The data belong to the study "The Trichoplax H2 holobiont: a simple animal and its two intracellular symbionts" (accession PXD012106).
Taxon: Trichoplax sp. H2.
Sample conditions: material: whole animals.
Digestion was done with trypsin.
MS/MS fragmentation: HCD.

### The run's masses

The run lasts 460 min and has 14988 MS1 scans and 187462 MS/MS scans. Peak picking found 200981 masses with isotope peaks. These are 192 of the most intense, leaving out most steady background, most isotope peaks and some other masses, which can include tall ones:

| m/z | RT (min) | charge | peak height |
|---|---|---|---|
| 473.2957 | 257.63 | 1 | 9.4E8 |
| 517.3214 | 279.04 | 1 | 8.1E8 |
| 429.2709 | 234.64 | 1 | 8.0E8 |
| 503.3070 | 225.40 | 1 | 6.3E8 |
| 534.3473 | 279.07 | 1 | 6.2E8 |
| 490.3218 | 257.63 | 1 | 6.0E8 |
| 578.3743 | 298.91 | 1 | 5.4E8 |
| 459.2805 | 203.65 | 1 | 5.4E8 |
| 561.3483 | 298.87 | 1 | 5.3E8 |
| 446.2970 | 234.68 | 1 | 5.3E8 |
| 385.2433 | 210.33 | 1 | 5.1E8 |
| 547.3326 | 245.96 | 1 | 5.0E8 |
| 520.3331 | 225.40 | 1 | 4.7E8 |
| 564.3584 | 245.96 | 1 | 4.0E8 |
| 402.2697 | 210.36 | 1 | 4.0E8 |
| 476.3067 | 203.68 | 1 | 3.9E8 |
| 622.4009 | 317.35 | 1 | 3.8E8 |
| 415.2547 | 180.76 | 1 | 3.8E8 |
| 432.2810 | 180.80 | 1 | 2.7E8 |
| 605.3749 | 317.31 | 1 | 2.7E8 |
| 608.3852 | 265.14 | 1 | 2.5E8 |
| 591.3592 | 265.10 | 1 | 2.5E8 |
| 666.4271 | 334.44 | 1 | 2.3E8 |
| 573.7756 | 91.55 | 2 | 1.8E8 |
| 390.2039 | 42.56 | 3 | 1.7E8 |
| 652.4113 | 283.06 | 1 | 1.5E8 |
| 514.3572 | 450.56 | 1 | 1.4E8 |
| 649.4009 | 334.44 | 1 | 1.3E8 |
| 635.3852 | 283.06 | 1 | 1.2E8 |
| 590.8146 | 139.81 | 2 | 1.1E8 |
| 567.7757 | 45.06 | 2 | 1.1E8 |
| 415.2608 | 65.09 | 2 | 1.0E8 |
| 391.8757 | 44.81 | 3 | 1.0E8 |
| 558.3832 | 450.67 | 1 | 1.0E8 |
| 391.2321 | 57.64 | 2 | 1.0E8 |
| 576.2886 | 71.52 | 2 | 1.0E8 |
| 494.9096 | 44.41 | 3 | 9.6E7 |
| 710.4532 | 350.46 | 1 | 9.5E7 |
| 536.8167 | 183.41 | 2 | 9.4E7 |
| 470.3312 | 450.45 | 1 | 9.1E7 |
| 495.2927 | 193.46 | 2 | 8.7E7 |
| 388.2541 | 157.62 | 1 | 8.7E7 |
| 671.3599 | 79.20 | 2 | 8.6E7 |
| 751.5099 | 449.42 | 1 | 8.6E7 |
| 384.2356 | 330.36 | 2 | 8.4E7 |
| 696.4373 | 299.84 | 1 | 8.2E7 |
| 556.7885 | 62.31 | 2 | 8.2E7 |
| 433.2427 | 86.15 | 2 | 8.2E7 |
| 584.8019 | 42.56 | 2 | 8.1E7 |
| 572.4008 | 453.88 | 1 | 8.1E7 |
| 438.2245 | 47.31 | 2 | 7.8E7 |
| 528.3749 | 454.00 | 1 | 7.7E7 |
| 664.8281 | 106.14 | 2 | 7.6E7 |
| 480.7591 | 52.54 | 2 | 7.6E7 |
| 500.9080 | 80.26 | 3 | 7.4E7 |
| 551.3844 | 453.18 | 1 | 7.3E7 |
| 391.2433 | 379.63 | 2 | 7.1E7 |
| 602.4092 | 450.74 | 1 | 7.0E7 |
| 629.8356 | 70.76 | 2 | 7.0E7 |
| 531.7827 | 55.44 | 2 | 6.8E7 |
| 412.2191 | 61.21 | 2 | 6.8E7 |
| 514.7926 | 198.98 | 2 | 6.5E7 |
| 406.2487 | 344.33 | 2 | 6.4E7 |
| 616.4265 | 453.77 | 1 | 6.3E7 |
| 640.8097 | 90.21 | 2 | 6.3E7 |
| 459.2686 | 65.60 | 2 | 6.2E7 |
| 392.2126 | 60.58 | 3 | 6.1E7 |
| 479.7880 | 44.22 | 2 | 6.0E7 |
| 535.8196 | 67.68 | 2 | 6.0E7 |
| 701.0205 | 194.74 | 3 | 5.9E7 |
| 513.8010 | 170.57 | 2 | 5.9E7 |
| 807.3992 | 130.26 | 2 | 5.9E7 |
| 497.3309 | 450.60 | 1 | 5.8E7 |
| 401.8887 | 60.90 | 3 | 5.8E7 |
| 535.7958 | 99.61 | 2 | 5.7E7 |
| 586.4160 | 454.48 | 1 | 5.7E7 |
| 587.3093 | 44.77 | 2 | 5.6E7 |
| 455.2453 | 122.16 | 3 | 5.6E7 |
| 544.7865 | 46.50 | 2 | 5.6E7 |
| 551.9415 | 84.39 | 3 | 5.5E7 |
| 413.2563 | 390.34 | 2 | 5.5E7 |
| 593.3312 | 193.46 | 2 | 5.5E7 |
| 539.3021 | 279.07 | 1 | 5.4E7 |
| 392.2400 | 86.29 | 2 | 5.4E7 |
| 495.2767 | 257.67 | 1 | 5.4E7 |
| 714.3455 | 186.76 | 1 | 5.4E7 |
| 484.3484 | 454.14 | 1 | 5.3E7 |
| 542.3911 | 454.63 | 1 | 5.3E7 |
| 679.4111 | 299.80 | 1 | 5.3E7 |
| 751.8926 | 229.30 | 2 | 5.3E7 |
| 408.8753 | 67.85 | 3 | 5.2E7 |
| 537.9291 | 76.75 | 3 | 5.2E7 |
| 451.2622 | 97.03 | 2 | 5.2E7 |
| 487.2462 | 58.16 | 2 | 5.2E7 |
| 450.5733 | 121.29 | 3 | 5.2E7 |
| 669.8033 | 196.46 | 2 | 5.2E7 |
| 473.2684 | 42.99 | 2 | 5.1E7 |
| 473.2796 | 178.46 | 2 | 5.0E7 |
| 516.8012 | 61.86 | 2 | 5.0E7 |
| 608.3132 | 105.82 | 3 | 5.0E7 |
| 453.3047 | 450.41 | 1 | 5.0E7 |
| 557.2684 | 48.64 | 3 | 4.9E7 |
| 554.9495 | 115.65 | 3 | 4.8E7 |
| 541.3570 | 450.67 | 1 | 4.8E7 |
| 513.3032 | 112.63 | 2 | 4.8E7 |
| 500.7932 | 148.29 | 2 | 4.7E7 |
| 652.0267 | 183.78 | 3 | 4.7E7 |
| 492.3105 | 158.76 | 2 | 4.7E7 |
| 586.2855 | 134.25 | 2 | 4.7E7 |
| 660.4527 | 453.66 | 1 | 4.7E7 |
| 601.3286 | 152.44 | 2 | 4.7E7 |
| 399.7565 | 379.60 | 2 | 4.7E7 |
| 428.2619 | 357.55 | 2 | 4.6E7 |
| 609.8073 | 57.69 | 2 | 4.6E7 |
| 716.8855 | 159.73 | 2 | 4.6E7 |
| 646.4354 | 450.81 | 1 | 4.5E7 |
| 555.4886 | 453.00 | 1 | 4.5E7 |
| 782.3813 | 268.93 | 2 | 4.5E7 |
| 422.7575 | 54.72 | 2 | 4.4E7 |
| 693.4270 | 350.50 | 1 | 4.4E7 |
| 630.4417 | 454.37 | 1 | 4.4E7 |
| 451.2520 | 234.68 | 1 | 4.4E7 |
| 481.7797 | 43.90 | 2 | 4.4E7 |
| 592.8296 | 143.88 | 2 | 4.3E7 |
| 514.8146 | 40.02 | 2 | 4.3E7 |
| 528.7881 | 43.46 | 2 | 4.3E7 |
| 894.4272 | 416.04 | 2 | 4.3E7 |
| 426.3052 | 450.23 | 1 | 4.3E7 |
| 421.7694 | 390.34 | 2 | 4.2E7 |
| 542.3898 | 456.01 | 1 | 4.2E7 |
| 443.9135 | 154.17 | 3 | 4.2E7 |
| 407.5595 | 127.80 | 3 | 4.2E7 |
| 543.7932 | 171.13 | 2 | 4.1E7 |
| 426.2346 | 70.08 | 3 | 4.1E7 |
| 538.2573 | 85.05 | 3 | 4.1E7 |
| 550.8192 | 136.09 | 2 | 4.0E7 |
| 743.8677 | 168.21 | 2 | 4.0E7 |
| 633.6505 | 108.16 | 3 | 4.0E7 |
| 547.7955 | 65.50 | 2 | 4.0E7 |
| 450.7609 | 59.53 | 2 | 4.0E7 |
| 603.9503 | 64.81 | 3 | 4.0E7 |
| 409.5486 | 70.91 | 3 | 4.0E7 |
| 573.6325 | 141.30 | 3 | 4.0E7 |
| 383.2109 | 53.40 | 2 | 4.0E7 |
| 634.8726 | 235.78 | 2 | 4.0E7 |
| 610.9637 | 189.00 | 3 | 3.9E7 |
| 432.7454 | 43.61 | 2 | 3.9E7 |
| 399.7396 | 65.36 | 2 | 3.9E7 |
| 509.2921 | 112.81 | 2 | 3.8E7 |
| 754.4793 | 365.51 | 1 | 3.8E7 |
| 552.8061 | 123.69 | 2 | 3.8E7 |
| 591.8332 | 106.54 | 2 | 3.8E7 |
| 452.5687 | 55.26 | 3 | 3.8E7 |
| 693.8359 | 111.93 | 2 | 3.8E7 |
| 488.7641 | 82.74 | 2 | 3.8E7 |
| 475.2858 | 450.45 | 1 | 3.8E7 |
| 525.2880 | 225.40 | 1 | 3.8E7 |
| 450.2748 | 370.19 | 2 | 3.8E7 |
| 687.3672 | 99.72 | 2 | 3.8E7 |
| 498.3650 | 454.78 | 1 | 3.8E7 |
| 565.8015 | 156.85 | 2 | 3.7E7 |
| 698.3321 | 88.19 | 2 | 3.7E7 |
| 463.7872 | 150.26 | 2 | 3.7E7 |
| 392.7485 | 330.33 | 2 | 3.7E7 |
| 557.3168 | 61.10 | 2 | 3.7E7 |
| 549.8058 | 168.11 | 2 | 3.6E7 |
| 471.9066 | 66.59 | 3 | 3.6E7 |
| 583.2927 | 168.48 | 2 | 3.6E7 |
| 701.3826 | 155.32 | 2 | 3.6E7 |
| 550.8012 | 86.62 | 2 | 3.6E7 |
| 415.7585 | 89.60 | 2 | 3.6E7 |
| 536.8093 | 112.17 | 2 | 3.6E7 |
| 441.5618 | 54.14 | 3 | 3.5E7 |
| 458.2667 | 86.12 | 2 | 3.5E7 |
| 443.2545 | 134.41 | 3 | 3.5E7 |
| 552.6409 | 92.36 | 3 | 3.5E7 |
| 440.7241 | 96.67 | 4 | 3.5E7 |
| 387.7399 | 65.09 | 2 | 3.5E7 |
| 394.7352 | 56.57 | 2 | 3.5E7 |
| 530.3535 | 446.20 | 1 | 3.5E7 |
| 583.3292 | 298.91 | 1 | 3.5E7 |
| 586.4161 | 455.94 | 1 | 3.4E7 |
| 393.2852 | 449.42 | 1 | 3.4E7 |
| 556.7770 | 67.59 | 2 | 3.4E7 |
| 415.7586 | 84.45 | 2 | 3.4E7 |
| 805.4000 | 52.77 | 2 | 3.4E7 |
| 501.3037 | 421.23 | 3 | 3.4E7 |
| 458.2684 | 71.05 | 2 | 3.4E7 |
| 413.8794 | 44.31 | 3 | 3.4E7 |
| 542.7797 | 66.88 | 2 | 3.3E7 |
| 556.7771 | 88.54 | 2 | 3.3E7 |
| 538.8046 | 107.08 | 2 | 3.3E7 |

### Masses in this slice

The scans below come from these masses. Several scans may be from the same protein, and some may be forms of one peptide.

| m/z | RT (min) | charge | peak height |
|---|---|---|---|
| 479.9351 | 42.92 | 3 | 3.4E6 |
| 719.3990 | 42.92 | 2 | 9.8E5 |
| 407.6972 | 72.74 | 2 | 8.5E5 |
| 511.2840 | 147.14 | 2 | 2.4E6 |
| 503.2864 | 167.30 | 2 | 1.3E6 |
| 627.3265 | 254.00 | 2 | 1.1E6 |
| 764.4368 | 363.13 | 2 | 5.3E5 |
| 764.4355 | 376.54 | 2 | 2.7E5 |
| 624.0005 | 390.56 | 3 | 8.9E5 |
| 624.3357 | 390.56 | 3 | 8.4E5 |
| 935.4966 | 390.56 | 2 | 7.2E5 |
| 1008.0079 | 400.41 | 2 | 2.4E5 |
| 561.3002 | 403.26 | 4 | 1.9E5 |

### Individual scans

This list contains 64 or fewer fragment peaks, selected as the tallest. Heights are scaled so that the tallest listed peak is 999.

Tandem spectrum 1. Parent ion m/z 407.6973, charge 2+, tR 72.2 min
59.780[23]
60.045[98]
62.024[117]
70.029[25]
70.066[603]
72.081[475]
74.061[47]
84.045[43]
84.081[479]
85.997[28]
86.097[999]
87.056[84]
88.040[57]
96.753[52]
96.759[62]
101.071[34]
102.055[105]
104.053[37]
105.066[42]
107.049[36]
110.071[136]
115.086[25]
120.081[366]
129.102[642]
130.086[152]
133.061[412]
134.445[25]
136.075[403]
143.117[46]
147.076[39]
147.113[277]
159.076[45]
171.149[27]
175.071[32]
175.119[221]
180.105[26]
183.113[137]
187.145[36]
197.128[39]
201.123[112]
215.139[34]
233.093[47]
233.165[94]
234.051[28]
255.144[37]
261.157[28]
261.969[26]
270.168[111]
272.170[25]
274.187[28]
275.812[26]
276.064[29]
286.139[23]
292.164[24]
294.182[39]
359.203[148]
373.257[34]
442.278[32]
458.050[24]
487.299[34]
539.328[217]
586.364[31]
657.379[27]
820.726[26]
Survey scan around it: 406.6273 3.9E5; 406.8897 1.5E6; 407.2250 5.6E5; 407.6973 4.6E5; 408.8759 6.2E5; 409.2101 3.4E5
Annotated peaks: {"175.119": "y1", "272.170": "y2", "442.278": "y4", "539.328": "y5", "270.168": "y5++", "276.064": "b2", "255.144": "y2-NH3", "88.040": "a1", "70.066": "P immonium", "86.097": "L/I immonium"}
Top hit: DC[Carbamidomethyl]PGLPR
ID confidence: likely, 75%
Source protein: Fimbrin (TRIADDRAFT_59479, B3S5U5, Trichoplax adhaerens), if the peptide is right

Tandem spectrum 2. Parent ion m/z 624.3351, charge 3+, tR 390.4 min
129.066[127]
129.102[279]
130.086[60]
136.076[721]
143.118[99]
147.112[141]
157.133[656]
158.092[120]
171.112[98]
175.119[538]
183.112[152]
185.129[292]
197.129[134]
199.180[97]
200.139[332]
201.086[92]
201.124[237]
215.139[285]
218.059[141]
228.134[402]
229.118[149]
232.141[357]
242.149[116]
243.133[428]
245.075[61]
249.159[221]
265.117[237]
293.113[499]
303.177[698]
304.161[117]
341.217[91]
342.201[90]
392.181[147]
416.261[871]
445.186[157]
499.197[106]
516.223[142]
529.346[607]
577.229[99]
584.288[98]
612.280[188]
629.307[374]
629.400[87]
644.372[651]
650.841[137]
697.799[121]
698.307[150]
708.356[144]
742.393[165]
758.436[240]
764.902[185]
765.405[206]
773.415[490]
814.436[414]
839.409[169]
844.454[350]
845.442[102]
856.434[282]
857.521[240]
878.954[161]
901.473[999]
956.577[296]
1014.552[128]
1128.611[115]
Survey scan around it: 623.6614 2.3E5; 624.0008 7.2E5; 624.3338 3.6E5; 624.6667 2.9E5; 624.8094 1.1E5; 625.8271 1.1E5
Annotated peaks: {"175.119": "y1", "232.141": "y2", "303.177": "y3", "416.261": "y4", "529.346": "y5", "644.372": "y6", "773.415": "y7", "844.454": "y8", "901.473": "y9", "1014.552": "y10", "185.129": "b2", "242.149": "b3", "516.223": "b5", "629.307": "b6", "742.393": "b7", "856.434": "b8", "158.092": "y1-NH3", "499.197": "b5-NH3", "612.280": "b6-NH3", "839.409": "b8-NH3", "157.133": "a2", "129.066": "internal GA", "143.118": "internal IG-CO", "171.112": "internal IG", "200.139": "internal NI-CO", "201.086": "internal AE", "201.124": "internal DL-CO", "218.059": "internal GC[Carbamidomethyl]", "228.134": "internal NI", "229.118": "internal DL", "245.075": "internal ED", "341.217": "internal NII", "342.201": "internal DLI", "445.186": "internal IGC[Carbamidomethyl]N"}
Top hit: AIGC[Carbamidomethyl]NIINIGAEDLIAGR isolated at M+1
ID confidence: near certain, 99%
Source protein: Fimbrin (TRIADDRAFT_59479, B3S5U5, Trichoplax adhaerens)

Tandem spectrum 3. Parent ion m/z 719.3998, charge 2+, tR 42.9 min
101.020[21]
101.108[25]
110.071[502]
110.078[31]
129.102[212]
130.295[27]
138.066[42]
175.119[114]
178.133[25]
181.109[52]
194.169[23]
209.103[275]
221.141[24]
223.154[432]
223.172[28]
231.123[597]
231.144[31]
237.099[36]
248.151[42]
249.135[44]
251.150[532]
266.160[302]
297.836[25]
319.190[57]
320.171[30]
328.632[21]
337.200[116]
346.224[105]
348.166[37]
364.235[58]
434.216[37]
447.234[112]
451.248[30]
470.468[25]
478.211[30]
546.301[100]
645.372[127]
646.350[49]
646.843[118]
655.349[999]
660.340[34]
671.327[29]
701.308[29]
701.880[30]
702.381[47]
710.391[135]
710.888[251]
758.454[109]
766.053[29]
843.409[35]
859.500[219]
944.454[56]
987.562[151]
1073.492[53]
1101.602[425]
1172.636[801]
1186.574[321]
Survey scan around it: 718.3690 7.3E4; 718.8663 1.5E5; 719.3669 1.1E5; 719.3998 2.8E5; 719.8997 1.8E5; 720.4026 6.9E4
Annotated peaks: {"175.119": "y1", "447.234": "y4", "546.301": "y5", "645.372": "y6", "758.454": "y7", "859.500": "y8", "987.562": "y9", "1101.602": "y10", "1172.636": "y11", "655.349": "y12++", "266.160": "b2", "337.200": "b3", "451.248": "b4", "646.350": "y12-H2O++", "646.843": "y12-NH3++", "248.151": "b2-H2O", "249.135": "b2-NH3", "319.190": "b3-H2O", "320.171": "b3-NH3", "434.216": "b4-NH3", "101.108": "a1", "710.391": "precursor-H2O++", "710.888": "precursor-NH3++", "181.109": "internal HA-CO", "209.103": "internal HA", "110.071": "H immonium"}
Top hit: KHANQTLVVNSAR
ID confidence: near certain, 99%
Source protein: Fimbrin (TRIADDRAFT_59479, B3S5U5, Trichoplax adhaerens)

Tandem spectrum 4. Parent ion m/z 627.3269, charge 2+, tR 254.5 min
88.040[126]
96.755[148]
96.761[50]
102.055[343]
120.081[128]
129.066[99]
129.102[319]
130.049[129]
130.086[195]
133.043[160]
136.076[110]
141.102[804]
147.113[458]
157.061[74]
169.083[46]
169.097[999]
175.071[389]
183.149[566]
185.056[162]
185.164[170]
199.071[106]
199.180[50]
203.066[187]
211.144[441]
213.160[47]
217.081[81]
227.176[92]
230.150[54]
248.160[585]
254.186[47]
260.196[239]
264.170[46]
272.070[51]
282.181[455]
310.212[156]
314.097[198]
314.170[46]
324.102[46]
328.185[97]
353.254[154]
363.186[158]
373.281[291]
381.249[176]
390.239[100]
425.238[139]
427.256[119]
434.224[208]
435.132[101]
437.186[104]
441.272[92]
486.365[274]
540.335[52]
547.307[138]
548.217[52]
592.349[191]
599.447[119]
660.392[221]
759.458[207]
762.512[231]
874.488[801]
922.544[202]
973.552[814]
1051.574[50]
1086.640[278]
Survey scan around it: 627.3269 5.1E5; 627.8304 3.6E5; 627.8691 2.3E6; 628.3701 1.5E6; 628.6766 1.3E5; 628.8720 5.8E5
Annotated peaks: {"147.113": "y1", "260.196": "y2", "373.281": "y3", "486.365": "y4", "599.447": "y5", "762.512": "y6", "922.544": "y7", "203.066": "b2", "129.102": "y1-H2O", "130.086": "y1-NH3", "185.056": "b2-H2O", "314.097": "b3-H2O", "88.040": "a1", "175.071": "a2", "390.239": "internal YII", "437.186": "internal C[Carbamidomethyl]YI", "102.055": "E immonium", "133.043": "C(cam) immonium", "136.076": "Y immonium"}
Top hit: DSEC[Carbamidomethyl]YIILLK
ID confidence: near certain, 99%
Source protein: Fimbrin (TRIADDRAFT_59479, B3S5U5, Trichoplax adhaerens)
Probable co-eluting peptide: APIVDVLIADTK/2 at m/z 627.87, with b2 169.097, y2 248.160, b3 282.181, y3 363.186, b4 381.249, y4 434.224, y5 547.307, y6 660.392, y7 759.458, y8 874.488, y9 973.552, y10 1086.640

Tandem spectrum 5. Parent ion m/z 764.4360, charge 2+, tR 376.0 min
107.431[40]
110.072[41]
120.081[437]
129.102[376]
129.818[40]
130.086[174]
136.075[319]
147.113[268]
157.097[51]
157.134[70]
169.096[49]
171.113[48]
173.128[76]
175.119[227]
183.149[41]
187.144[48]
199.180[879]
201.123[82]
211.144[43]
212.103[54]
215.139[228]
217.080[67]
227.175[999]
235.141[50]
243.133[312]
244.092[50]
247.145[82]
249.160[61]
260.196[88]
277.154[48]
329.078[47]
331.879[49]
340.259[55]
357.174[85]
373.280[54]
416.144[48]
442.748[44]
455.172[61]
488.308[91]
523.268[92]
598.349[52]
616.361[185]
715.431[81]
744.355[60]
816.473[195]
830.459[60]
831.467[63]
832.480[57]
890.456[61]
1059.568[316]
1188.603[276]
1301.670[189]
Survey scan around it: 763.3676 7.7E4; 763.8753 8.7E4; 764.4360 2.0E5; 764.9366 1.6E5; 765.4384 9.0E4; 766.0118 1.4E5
Annotated peaks: {"147.113": "y1", "260.196": "y2", "373.280": "y3", "488.308": "y4", "616.361": "y5", "715.431": "y6", "816.473": "y7", "1059.568": "y9", "1188.603": "y10", "1301.670": "y11", "227.175": "b2", "340.259": "b3", "129.102": "y1-H2O", "130.086": "y1-NH3", "598.349": "y5-H2O", "199.180": "a2", "173.128": "internal TV-CO", "201.123": "internal TV", "215.139": "internal LE-CO", "243.133": "internal LE", "244.092": "internal EN", "357.174": "internal LEN"}
Top hit: LLLENETVQDLLK
ID confidence: near certain, 99%
Source protein: Fimbrin (TRIADDRAFT_59479, B3S5U5, Trichoplax adhaerens)

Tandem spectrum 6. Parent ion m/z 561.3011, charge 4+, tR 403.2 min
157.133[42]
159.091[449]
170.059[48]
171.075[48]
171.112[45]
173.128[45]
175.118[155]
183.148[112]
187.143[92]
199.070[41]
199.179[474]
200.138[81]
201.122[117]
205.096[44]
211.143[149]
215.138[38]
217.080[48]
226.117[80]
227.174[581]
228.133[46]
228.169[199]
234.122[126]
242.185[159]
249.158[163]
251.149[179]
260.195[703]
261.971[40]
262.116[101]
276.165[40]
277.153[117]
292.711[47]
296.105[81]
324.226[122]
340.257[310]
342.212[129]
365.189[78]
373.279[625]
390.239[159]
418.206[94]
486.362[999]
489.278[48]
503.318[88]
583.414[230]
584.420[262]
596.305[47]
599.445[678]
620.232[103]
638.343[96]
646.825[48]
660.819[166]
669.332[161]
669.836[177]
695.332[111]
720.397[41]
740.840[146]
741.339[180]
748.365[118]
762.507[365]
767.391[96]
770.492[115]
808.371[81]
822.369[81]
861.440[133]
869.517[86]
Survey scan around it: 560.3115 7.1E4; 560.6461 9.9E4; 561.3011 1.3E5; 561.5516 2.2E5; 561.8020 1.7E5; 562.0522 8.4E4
Relative to scan 4, the neutral mass is about 988.54 Da heavier. The peaks in common include scan 4's y2, y3, y4, y5 and y6.
Annotated peaks: {"260.195": "y2", "373.279": "y3", "187.143": "y3++", "486.362": "y4", "599.445": "y5", "762.507": "y6", "228.169": "b2", "342.212": "b3", "489.278": "b4", "748.365": "b7", "861.440": "b8", "596.305": "b11++", "660.819": "b12++", "740.840": "b13++", "822.369": "b14++", "242.185": "y2-H2O", "211.143": "b2-NH3", "199.070": "internal SE-H2O", "199.179": "internal II-CO", "217.080": "internal SE", "227.174": "internal II", "234.122": "internal NF-CO", "249.158": "internal YI-CO", "262.116": "internal NF", "277.153": "internal YI", "340.257": "internal IIL", "390.239": "internal YII", "503.318": "internal YIIL", "741.339": "b13++ isotope"}
Top hit: VKNFSGDIKDSEC[Carbamidomethyl]YIILLK
ID confidence: near certain, 99%
Source protein: Fimbrin (TRIADDRAFT_59479, B3S5U5, Trichoplax adhaerens)

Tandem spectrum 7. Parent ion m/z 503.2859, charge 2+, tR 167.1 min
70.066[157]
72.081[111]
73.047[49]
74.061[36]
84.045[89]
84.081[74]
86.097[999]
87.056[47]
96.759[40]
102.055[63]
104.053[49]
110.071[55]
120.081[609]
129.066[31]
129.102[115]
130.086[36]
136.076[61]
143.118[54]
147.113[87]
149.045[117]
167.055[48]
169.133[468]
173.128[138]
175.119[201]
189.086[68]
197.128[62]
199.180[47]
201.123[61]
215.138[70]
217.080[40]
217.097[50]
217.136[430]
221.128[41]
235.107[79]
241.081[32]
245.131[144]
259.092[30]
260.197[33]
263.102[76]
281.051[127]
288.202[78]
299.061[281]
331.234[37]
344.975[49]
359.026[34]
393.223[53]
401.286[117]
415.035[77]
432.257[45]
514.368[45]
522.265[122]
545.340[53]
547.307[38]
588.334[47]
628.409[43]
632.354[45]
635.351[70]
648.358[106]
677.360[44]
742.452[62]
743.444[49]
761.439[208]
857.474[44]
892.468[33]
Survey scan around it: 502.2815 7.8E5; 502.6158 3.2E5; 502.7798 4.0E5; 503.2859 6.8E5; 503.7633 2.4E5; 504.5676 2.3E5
Annotated peaks: {"147.113": "y1", "260.197": "y2", "331.234": "y3", "547.307": "y5", "648.358": "y6", "761.439": "y7", "245.131": "b2", "129.102": "y1-H2O", "130.086": "y1-NH3", "217.136": "a2", "74.061": "T immonium", "84.081": "K-NH3 immonium", "86.097": "L/I immonium", "104.053": "M immonium"}
Top hit: LMLTTDALK
ID confidence: near certain, 99%
Source protein: Fimbrin (TRIADDRAFT_59479, B3S5U5, Trichoplax adhaerens)

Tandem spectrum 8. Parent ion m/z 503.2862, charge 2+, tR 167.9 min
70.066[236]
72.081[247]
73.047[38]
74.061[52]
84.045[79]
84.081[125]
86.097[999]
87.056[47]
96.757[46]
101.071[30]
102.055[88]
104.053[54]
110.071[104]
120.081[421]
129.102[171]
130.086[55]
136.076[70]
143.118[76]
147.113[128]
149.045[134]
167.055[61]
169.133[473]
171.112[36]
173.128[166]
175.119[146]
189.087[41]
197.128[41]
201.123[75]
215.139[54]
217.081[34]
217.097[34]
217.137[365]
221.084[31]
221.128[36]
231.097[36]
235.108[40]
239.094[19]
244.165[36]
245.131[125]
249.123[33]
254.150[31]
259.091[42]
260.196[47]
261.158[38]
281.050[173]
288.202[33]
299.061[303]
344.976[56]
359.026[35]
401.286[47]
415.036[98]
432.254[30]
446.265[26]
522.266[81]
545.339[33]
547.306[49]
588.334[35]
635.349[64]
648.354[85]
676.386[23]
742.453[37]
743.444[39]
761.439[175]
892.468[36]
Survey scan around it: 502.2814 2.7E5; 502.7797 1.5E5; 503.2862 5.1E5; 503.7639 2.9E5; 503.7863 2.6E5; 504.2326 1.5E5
Same precursor as scan 7. Shared peaks include scan 7's b2, y1, y2, y5, y6 and y7.
Annotated peaks: {"147.113": "y1", "260.196": "y2", "446.265": "y4", "547.306": "y5", "648.354": "y6", "761.439": "y7", "892.468": "y8", "245.131": "b2", "129.102": "y1-H2O", "130.086": "y1-NH3", "217.137": "a2", "74.061": "T immonium", "84.081": "K-NH3 immonium", "86.097": "L/I immonium", "104.053": "M immonium"}
Top hit: LMLTTDALK
ID confidence: near certain, 99%
Source protein: Fimbrin (TRIADDRAFT_59479, B3S5U5, Trichoplax adhaerens)

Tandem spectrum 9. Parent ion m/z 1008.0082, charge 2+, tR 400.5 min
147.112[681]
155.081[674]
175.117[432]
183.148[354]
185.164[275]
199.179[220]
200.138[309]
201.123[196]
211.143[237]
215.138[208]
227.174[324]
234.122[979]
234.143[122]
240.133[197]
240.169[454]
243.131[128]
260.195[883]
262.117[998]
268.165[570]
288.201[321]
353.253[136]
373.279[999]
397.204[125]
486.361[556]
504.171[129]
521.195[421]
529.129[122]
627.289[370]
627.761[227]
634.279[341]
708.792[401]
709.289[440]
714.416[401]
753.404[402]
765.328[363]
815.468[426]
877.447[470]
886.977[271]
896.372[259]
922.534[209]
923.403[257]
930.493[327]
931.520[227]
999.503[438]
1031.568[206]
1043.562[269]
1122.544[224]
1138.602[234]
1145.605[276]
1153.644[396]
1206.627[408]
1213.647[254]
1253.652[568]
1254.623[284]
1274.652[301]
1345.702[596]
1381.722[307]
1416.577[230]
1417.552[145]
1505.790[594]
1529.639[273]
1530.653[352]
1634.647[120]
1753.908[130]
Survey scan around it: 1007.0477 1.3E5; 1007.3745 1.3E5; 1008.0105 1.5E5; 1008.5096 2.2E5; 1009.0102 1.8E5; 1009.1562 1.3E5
Compared with scan 6, this peptide measures about 227.17 Da lighter. Recurring here: that scan's y2, y3 and y4. Moved by the same mass, divided by the ion's charge: that scan's b7 to 521.195 (b5 here), b8 to 634.279 (b6 here), b14++ to 708.792 (b12++ here).
Annotated peaks: {"147.112": "y1", "260.195": "y2", "373.279": "y3", "486.361": "y4", "922.534": "y7", "1138.602": "y9", "1253.652": "y10", "1381.722": "y11", "1753.908": "y15", "877.447": "y15++", "262.117": "b2", "521.195": "b5", "634.279": "b6", "1416.577": "b12", "708.792": "b12++", "1529.639": "b13", "765.328": "b13++", "504.171": "b5-NH3", "234.122": "a2", "999.503": "precursor-NH3++", "199.179": "internal II-CO", "227.174": "internal II", "709.289": "b12++ isotope", "1530.653": "b13 isotope"}
Top hit: NFSGDIKDSEC[Carbamidomethyl]YIILLK
ID confidence: near certain, 99%
Source protein: Fimbrin (TRIADDRAFT_59479, B3S5U5, Trichoplax adhaerens)

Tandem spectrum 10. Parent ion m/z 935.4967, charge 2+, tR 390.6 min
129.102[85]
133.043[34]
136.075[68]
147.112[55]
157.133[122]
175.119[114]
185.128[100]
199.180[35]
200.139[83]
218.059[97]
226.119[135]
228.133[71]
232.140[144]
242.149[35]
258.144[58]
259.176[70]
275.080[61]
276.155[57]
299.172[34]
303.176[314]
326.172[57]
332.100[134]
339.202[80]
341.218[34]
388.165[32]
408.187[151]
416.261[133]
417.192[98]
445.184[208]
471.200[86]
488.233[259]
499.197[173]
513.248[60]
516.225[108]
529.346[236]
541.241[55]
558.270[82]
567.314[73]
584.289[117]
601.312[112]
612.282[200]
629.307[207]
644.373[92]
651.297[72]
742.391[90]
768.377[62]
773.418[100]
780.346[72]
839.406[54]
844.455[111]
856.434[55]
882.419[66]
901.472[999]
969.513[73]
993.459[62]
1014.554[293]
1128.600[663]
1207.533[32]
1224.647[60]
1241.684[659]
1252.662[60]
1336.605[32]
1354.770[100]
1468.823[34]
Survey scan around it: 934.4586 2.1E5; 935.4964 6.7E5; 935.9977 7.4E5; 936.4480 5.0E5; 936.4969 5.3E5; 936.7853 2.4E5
Annotated peaks: {"175.119": "y1", "232.140": "y2", "303.176": "y3", "416.261": "y4", "529.346": "y5", "644.373": "y6", "773.418": "y7", "844.455": "y8", "901.472": "y9", "1014.554": "y10", "1128.600": "y11", "1241.684": "y12", "1354.770": "y13", "1468.823": "y14", "185.128": "b2", "242.149": "b3", "516.225": "b5", "629.307": "b6", "742.391": "b7", "856.434": "b8", "969.513": "b9", "1224.647": "y12-NH3", "499.197": "b5-NH3", "612.282": "b6-NH3", "839.406": "b8-NH3", "157.133": "a2", "601.312": "a6", "200.139": "internal NI-CO", "218.059": "internal GC[Carbamidomethyl]", "228.133": "internal NI", "275.080": "internal C[Carbamidomethyl]N", "332.100": "internal GC[Carbamidomethyl]N", "341.218": "internal NII", "388.165": "internal C[Carbamidomethyl]NI", "445.184": "internal IGC[Carbamidomethyl]N", "133.043": "C(cam) immonium"}
Top hit: AIGC[Carbamidomethyl]NIINIGAEDLIAGR
ID confidence: near certain, 99%
Source protein: Fimbrin (TRIADDRAFT_59479, B3S5U5, Trichoplax adhaerens)

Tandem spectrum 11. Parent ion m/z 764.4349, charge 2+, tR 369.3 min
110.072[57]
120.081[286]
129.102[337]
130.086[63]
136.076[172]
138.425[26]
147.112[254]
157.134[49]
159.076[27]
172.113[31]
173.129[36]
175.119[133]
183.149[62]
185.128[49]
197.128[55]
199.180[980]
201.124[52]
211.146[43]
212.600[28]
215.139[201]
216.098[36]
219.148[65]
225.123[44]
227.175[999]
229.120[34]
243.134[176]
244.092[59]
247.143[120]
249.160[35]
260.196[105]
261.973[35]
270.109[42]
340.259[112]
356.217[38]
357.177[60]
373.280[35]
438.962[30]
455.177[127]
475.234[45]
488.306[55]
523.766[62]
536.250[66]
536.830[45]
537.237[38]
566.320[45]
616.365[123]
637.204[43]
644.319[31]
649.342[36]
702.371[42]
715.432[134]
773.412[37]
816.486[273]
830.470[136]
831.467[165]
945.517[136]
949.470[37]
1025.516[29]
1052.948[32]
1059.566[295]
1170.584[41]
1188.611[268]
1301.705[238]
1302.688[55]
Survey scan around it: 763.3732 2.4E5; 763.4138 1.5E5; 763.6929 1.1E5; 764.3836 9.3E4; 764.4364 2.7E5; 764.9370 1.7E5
Same precursor as scan 5, but 7 min earlier. Shared peaks include scan 5's y2, y3, y4, y5, y6, y7, y9 and y10.
Annotated peaks: {"147.112": "y1", "260.196": "y2", "373.280": "y3", "488.306": "y4", "616.365": "y5", "715.432": "y6", "816.486": "y7", "945.517": "y8", "1059.566": "y9", "1188.611": "y10", "227.175": "b2", "340.259": "b3", "129.102": "y1-H2O", "130.086": "y1-NH3", "566.320": "b5-NH3", "199.180": "a2", "173.129": "internal TV-CO", "201.124": "internal TV", "215.139": "internal LE-CO", "216.098": "internal EN-CO", "225.123": "internal LE-H2O", "229.120": "internal DL", "243.134": "internal LE", "244.092": "internal EN", "356.217": "internal LLE", "357.177": "internal LEN"}
Top hit: LLLENETVQDLLK
ID confidence: near certain, 99%
Source protein: Fimbrin (TRIADDRAFT_59479, B3S5U5, Trichoplax adhaerens)

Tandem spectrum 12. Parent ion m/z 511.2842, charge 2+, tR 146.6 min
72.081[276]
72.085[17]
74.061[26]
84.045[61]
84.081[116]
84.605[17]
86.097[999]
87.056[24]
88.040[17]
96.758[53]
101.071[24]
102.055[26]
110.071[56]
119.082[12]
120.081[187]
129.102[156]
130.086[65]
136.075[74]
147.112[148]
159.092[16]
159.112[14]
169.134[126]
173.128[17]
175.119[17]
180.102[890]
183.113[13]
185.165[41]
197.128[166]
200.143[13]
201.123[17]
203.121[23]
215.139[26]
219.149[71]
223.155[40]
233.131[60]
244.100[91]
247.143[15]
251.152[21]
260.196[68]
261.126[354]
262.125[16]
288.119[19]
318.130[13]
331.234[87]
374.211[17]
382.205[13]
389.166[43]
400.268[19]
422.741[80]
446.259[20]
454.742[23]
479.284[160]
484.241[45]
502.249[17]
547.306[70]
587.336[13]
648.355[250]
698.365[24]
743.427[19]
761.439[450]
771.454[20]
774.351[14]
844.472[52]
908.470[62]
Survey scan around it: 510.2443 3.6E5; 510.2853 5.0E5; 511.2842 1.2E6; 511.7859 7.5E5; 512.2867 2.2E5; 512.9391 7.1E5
Compared with scan 8, this peptide measures about 16.00 Da heavier. Shared peaks include scan 8's y1, y2, y4, y5, y6 and y7. Moved by the same mass: that scan's b2 to 261.126, y8 to 908.470.
Annotated peaks: {"147.112": "y1", "260.196": "y2", "331.234": "y3", "446.259": "y4", "547.306": "y5", "648.355": "y6", "761.439": "y7", "908.470": "y8", "454.742": "y8++", "261.126": "b2", "374.211": "b3", "129.102": "y1-H2O", "130.086": "y1-NH3", "743.427": "y7-H2O", "844.472": "y8-CH4SO", "422.741": "y8-CH4SO++", "197.128": "b2-CH4SO", "698.365": "b7-CH4SO", "233.131": "a2", "479.284": "precursor-CH4SO++", "215.139": "internal LT", "288.119": "internal TDA", "318.130": "internal TTD", "389.166": "internal TTDA", "74.061": "T immonium", "84.081": "K-NH3 immonium", "86.097": "L/I immonium", "88.040": "D immonium"}
Top hit: LM[Oxidation]LTTDALK
ID confidence: near certain, 99%
Source protein: Fimbrin (TRIADDRAFT_59479, B3S5U5, Trichoplax adhaerens)

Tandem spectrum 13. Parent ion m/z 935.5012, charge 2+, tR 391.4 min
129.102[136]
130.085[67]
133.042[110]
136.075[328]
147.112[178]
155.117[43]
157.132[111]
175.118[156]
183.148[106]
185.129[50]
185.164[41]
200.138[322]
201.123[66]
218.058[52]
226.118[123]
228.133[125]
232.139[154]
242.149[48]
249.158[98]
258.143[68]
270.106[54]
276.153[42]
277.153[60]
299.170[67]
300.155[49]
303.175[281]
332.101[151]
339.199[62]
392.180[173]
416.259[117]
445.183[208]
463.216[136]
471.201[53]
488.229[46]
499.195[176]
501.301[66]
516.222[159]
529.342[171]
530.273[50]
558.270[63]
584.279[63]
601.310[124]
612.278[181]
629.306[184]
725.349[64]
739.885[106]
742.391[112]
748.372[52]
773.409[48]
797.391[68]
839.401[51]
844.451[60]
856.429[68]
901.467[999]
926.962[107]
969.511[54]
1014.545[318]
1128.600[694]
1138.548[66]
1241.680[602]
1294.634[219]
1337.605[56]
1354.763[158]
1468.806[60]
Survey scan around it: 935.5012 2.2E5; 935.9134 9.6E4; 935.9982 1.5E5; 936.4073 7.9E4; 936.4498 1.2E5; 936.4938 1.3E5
Same precursor as scan 10. Recurring here: scan 10's y7, y8, y9, y10, y11, y12, y13 and y14.
Annotated peaks: {"175.118": "y1", "232.139": "y2", "303.175": "y3", "416.259": "y4", "529.342": "y5", "773.409": "y7", "844.451": "y8", "901.467": "y9", "1014.545": "y10", "1128.600": "y11", "1241.680": "y12", "1354.763": "y13", "1468.806": "y14", "185.129": "b2", "242.149": "b3", "516.222": "b5", "629.306": "b6", "742.391": "b7", "856.429": "b8", "969.511": "b9", "499.195": "b5-NH3", "612.278": "b6-NH3", "839.401": "b8-NH3", "157.132": "a2", "488.229": "a5", "601.310": "a6", "200.138": "internal NI-CO", "218.058": "internal GC[Carbamidomethyl]", "228.133": "internal NI", "332.101": "internal GC[Carbamidomethyl]N", "445.183": "internal IGC[Carbamidomethyl]N", "133.042": "C(cam) immonium"}
Top hit: AIGC[Carbamidomethyl]NIINIGAEDLIAGR
ID confidence: very likely, 90%
Source protein: Fimbrin (TRIADDRAFT_59479, B3S5U5, Trichoplax adhaerens)

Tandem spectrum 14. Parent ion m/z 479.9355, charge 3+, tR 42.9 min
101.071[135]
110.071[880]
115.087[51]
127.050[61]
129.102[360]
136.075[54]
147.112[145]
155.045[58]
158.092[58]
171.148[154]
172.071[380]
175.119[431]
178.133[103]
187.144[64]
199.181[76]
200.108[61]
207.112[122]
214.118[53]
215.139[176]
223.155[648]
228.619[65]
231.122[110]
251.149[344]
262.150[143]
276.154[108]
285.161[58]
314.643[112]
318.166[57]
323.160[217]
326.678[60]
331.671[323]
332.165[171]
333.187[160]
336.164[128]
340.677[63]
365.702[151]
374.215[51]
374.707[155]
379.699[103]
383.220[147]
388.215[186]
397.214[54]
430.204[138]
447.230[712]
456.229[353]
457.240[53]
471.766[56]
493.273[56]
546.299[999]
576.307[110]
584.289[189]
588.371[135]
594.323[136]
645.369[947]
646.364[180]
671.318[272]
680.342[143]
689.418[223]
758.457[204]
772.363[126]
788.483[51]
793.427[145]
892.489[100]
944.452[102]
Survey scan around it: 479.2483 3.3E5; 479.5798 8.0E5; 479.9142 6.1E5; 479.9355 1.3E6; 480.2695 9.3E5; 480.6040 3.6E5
The same neutral mass as scan 3, at another charge and at about the same time. The peaks in common include that scan's y1, y4, y5, y6 and y7.
Annotated peaks: {"175.119": "y1", "333.187": "y3", "447.230": "y4", "546.299": "y5", "645.369": "y6", "758.457": "y7", "680.342": "b6", "340.677": "b6++", "793.427": "b7", "397.214": "b7++", "892.489": "b8", "158.092": "y1-NH3", "430.204": "y4-NH3", "331.671": "b6-H2O++", "332.165": "b6-NH3++", "388.215": "b7-H2O++", "187.144": "internal TL-CO", "214.118": "internal VN", "215.139": "internal TL", "457.240": "internal NQTL", "101.071": "Q immonium", "110.071": "H immonium"}
Top hit: KHANQTLVVNSAR
ID confidence: near certain, 99%
Source protein: Fimbrin (TRIADDRAFT_59479, B3S5U5, Trichoplax adhaerens)

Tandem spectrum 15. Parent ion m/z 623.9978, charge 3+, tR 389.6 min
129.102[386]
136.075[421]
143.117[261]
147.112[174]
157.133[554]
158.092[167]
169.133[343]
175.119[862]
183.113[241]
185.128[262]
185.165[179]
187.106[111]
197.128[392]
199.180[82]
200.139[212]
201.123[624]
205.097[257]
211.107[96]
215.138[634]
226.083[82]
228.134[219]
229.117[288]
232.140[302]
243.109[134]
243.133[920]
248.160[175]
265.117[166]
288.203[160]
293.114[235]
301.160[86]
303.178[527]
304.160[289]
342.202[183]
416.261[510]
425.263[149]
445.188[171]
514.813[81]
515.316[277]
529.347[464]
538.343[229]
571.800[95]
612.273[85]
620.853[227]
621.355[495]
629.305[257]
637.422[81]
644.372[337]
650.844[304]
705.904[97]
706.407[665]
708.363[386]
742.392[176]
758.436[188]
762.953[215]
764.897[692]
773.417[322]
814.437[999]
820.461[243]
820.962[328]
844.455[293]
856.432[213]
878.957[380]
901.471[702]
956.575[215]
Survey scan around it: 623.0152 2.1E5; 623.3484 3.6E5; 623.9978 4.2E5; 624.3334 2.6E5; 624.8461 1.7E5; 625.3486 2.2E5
The same neutral mass as scan 10, in a different charge state. Recurring here: that scan's y2, y3, y4, y5, y6, y7, y8 and y9.
Annotated peaks: {"175.119": "y1", "232.140": "y2", "303.178": "y3", "416.261": "y4", "529.347": "y5", "644.372": "y6", "773.417": "y7", "844.455": "y8", "901.471": "y9", "185.128": "b2", "629.305": "b6", "742.392": "b7", "856.432": "b8", "158.092": "y1-NH3", "612.273": "b6-NH3", "157.133": "a2", "342.202": "internal DLI", "445.188": "internal IGC[Carbamidomethyl]N"}
Top hit: AIGC[Carbamidomethyl]NIINIGAEDLIAGR
ID confidence: near certain, 99%
Source protein: Fimbrin (TRIADDRAFT_59479, B3S5U5, Trichoplax adhaerens)

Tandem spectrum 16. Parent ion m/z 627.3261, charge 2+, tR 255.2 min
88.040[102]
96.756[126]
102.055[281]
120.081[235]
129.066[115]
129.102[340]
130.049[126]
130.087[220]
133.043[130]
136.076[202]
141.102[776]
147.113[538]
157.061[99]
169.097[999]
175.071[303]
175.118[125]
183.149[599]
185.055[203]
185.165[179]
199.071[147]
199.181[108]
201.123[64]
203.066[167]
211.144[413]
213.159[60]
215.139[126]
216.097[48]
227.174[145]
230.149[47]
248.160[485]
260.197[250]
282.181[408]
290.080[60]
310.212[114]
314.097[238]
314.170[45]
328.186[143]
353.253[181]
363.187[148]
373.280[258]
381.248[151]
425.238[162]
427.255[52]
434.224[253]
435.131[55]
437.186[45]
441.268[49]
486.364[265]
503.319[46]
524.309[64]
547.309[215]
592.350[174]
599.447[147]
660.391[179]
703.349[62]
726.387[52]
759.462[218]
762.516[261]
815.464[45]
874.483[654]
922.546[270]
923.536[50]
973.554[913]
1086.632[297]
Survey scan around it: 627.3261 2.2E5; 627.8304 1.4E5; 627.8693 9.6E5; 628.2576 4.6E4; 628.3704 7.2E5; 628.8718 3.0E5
The same precursor as scan 4. Recurring here: scan 4's b2, y1, y2, y3, y4, y5, y6 and y7.
Annotated peaks: {"147.113": "y1", "260.197": "y2", "373.280": "y3", "486.364": "y4", "599.447": "y5", "762.516": "y6", "922.546": "y7", "203.066": "b2", "129.102": "y1-H2O", "130.087": "y1-NH3", "185.055": "b2-H2O", "314.097": "b3-H2O", "88.040": "a1", "175.071": "a2", "437.186": "internal C[Carbamidomethyl]YI", "503.319": "internal YIIL", "102.055": "E immonium", "133.043": "C(cam) immonium", "136.076": "Y immonium"}
Top hit: DSEC[Carbamidomethyl]YIILLK
ID confidence: near certain, 99%
Source protein: Fimbrin (TRIADDRAFT_59479, B3S5U5, Trichoplax adhaerens)
Probable co-eluting peptide: APIVDVLIADTK/2 at m/z 627.87, with b2 169.097, y2 248.160, b3 282.181, y3 363.187, b4 381.248, y4 434.224, y5 547.309, y6 660.391, y7 759.462, y8 874.483, y9 973.554, y10 1086.632

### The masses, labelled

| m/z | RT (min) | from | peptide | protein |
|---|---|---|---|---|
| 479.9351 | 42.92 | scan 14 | KHANQTLVVNSAR | Fimbrin (B3S5U5) |
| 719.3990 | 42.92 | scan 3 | KHANQTLVVNSAR | Fimbrin (B3S5U5) |
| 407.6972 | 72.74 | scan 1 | DC[Carbamidomethyl]PGLPR (uncertain) | Fimbrin (B3S5U5), if the peptide is right |
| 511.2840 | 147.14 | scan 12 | LM[Oxidation]LTTDALK | Fimbrin (B3S5U5) |
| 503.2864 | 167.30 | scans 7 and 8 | LMLTTDALK | Fimbrin (B3S5U5) |
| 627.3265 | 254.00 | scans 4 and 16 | DSEC[Carbamidomethyl]YIILLK | Fimbrin (B3S5U5) |
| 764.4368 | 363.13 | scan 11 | LLLENETVQDLLK | Fimbrin (B3S5U5) |
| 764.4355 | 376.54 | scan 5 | LLLENETVQDLLK | Fimbrin (B3S5U5) |
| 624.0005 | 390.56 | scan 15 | AIGC[Carbamidomethyl]NIINIGAEDLIAGR | Fimbrin (B3S5U5) |
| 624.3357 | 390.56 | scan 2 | AIGC[Carbamidomethyl]NIINIGAEDLIAGR isolated at M+1 | Fimbrin (B3S5U5) |
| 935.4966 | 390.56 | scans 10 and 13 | AIGC[Carbamidomethyl]NIINIGAEDLIAGR | Fimbrin (B3S5U5) |
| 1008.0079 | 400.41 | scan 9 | NFSGDIKDSEC[Carbamidomethyl]YIILLK | Fimbrin (B3S5U5) |
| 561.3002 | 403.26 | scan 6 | VKNFSGDIKDSEC[Carbamidomethyl]YIILLK | Fimbrin (B3S5U5) |

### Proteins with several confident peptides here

- Scans 2, 3, 4, 5, 6, 7, 8, 9, 10, 11, 12, 13, 14, 15 and 16: 7 peptides of Fimbrin (TRIADDRAFT_59479, B3S5U5, Trichoplax adhaerens). These scans cover residues 191-221, 252-264, 288-306 and 313-321 of its 645 residues. Scan 1 may belong here too.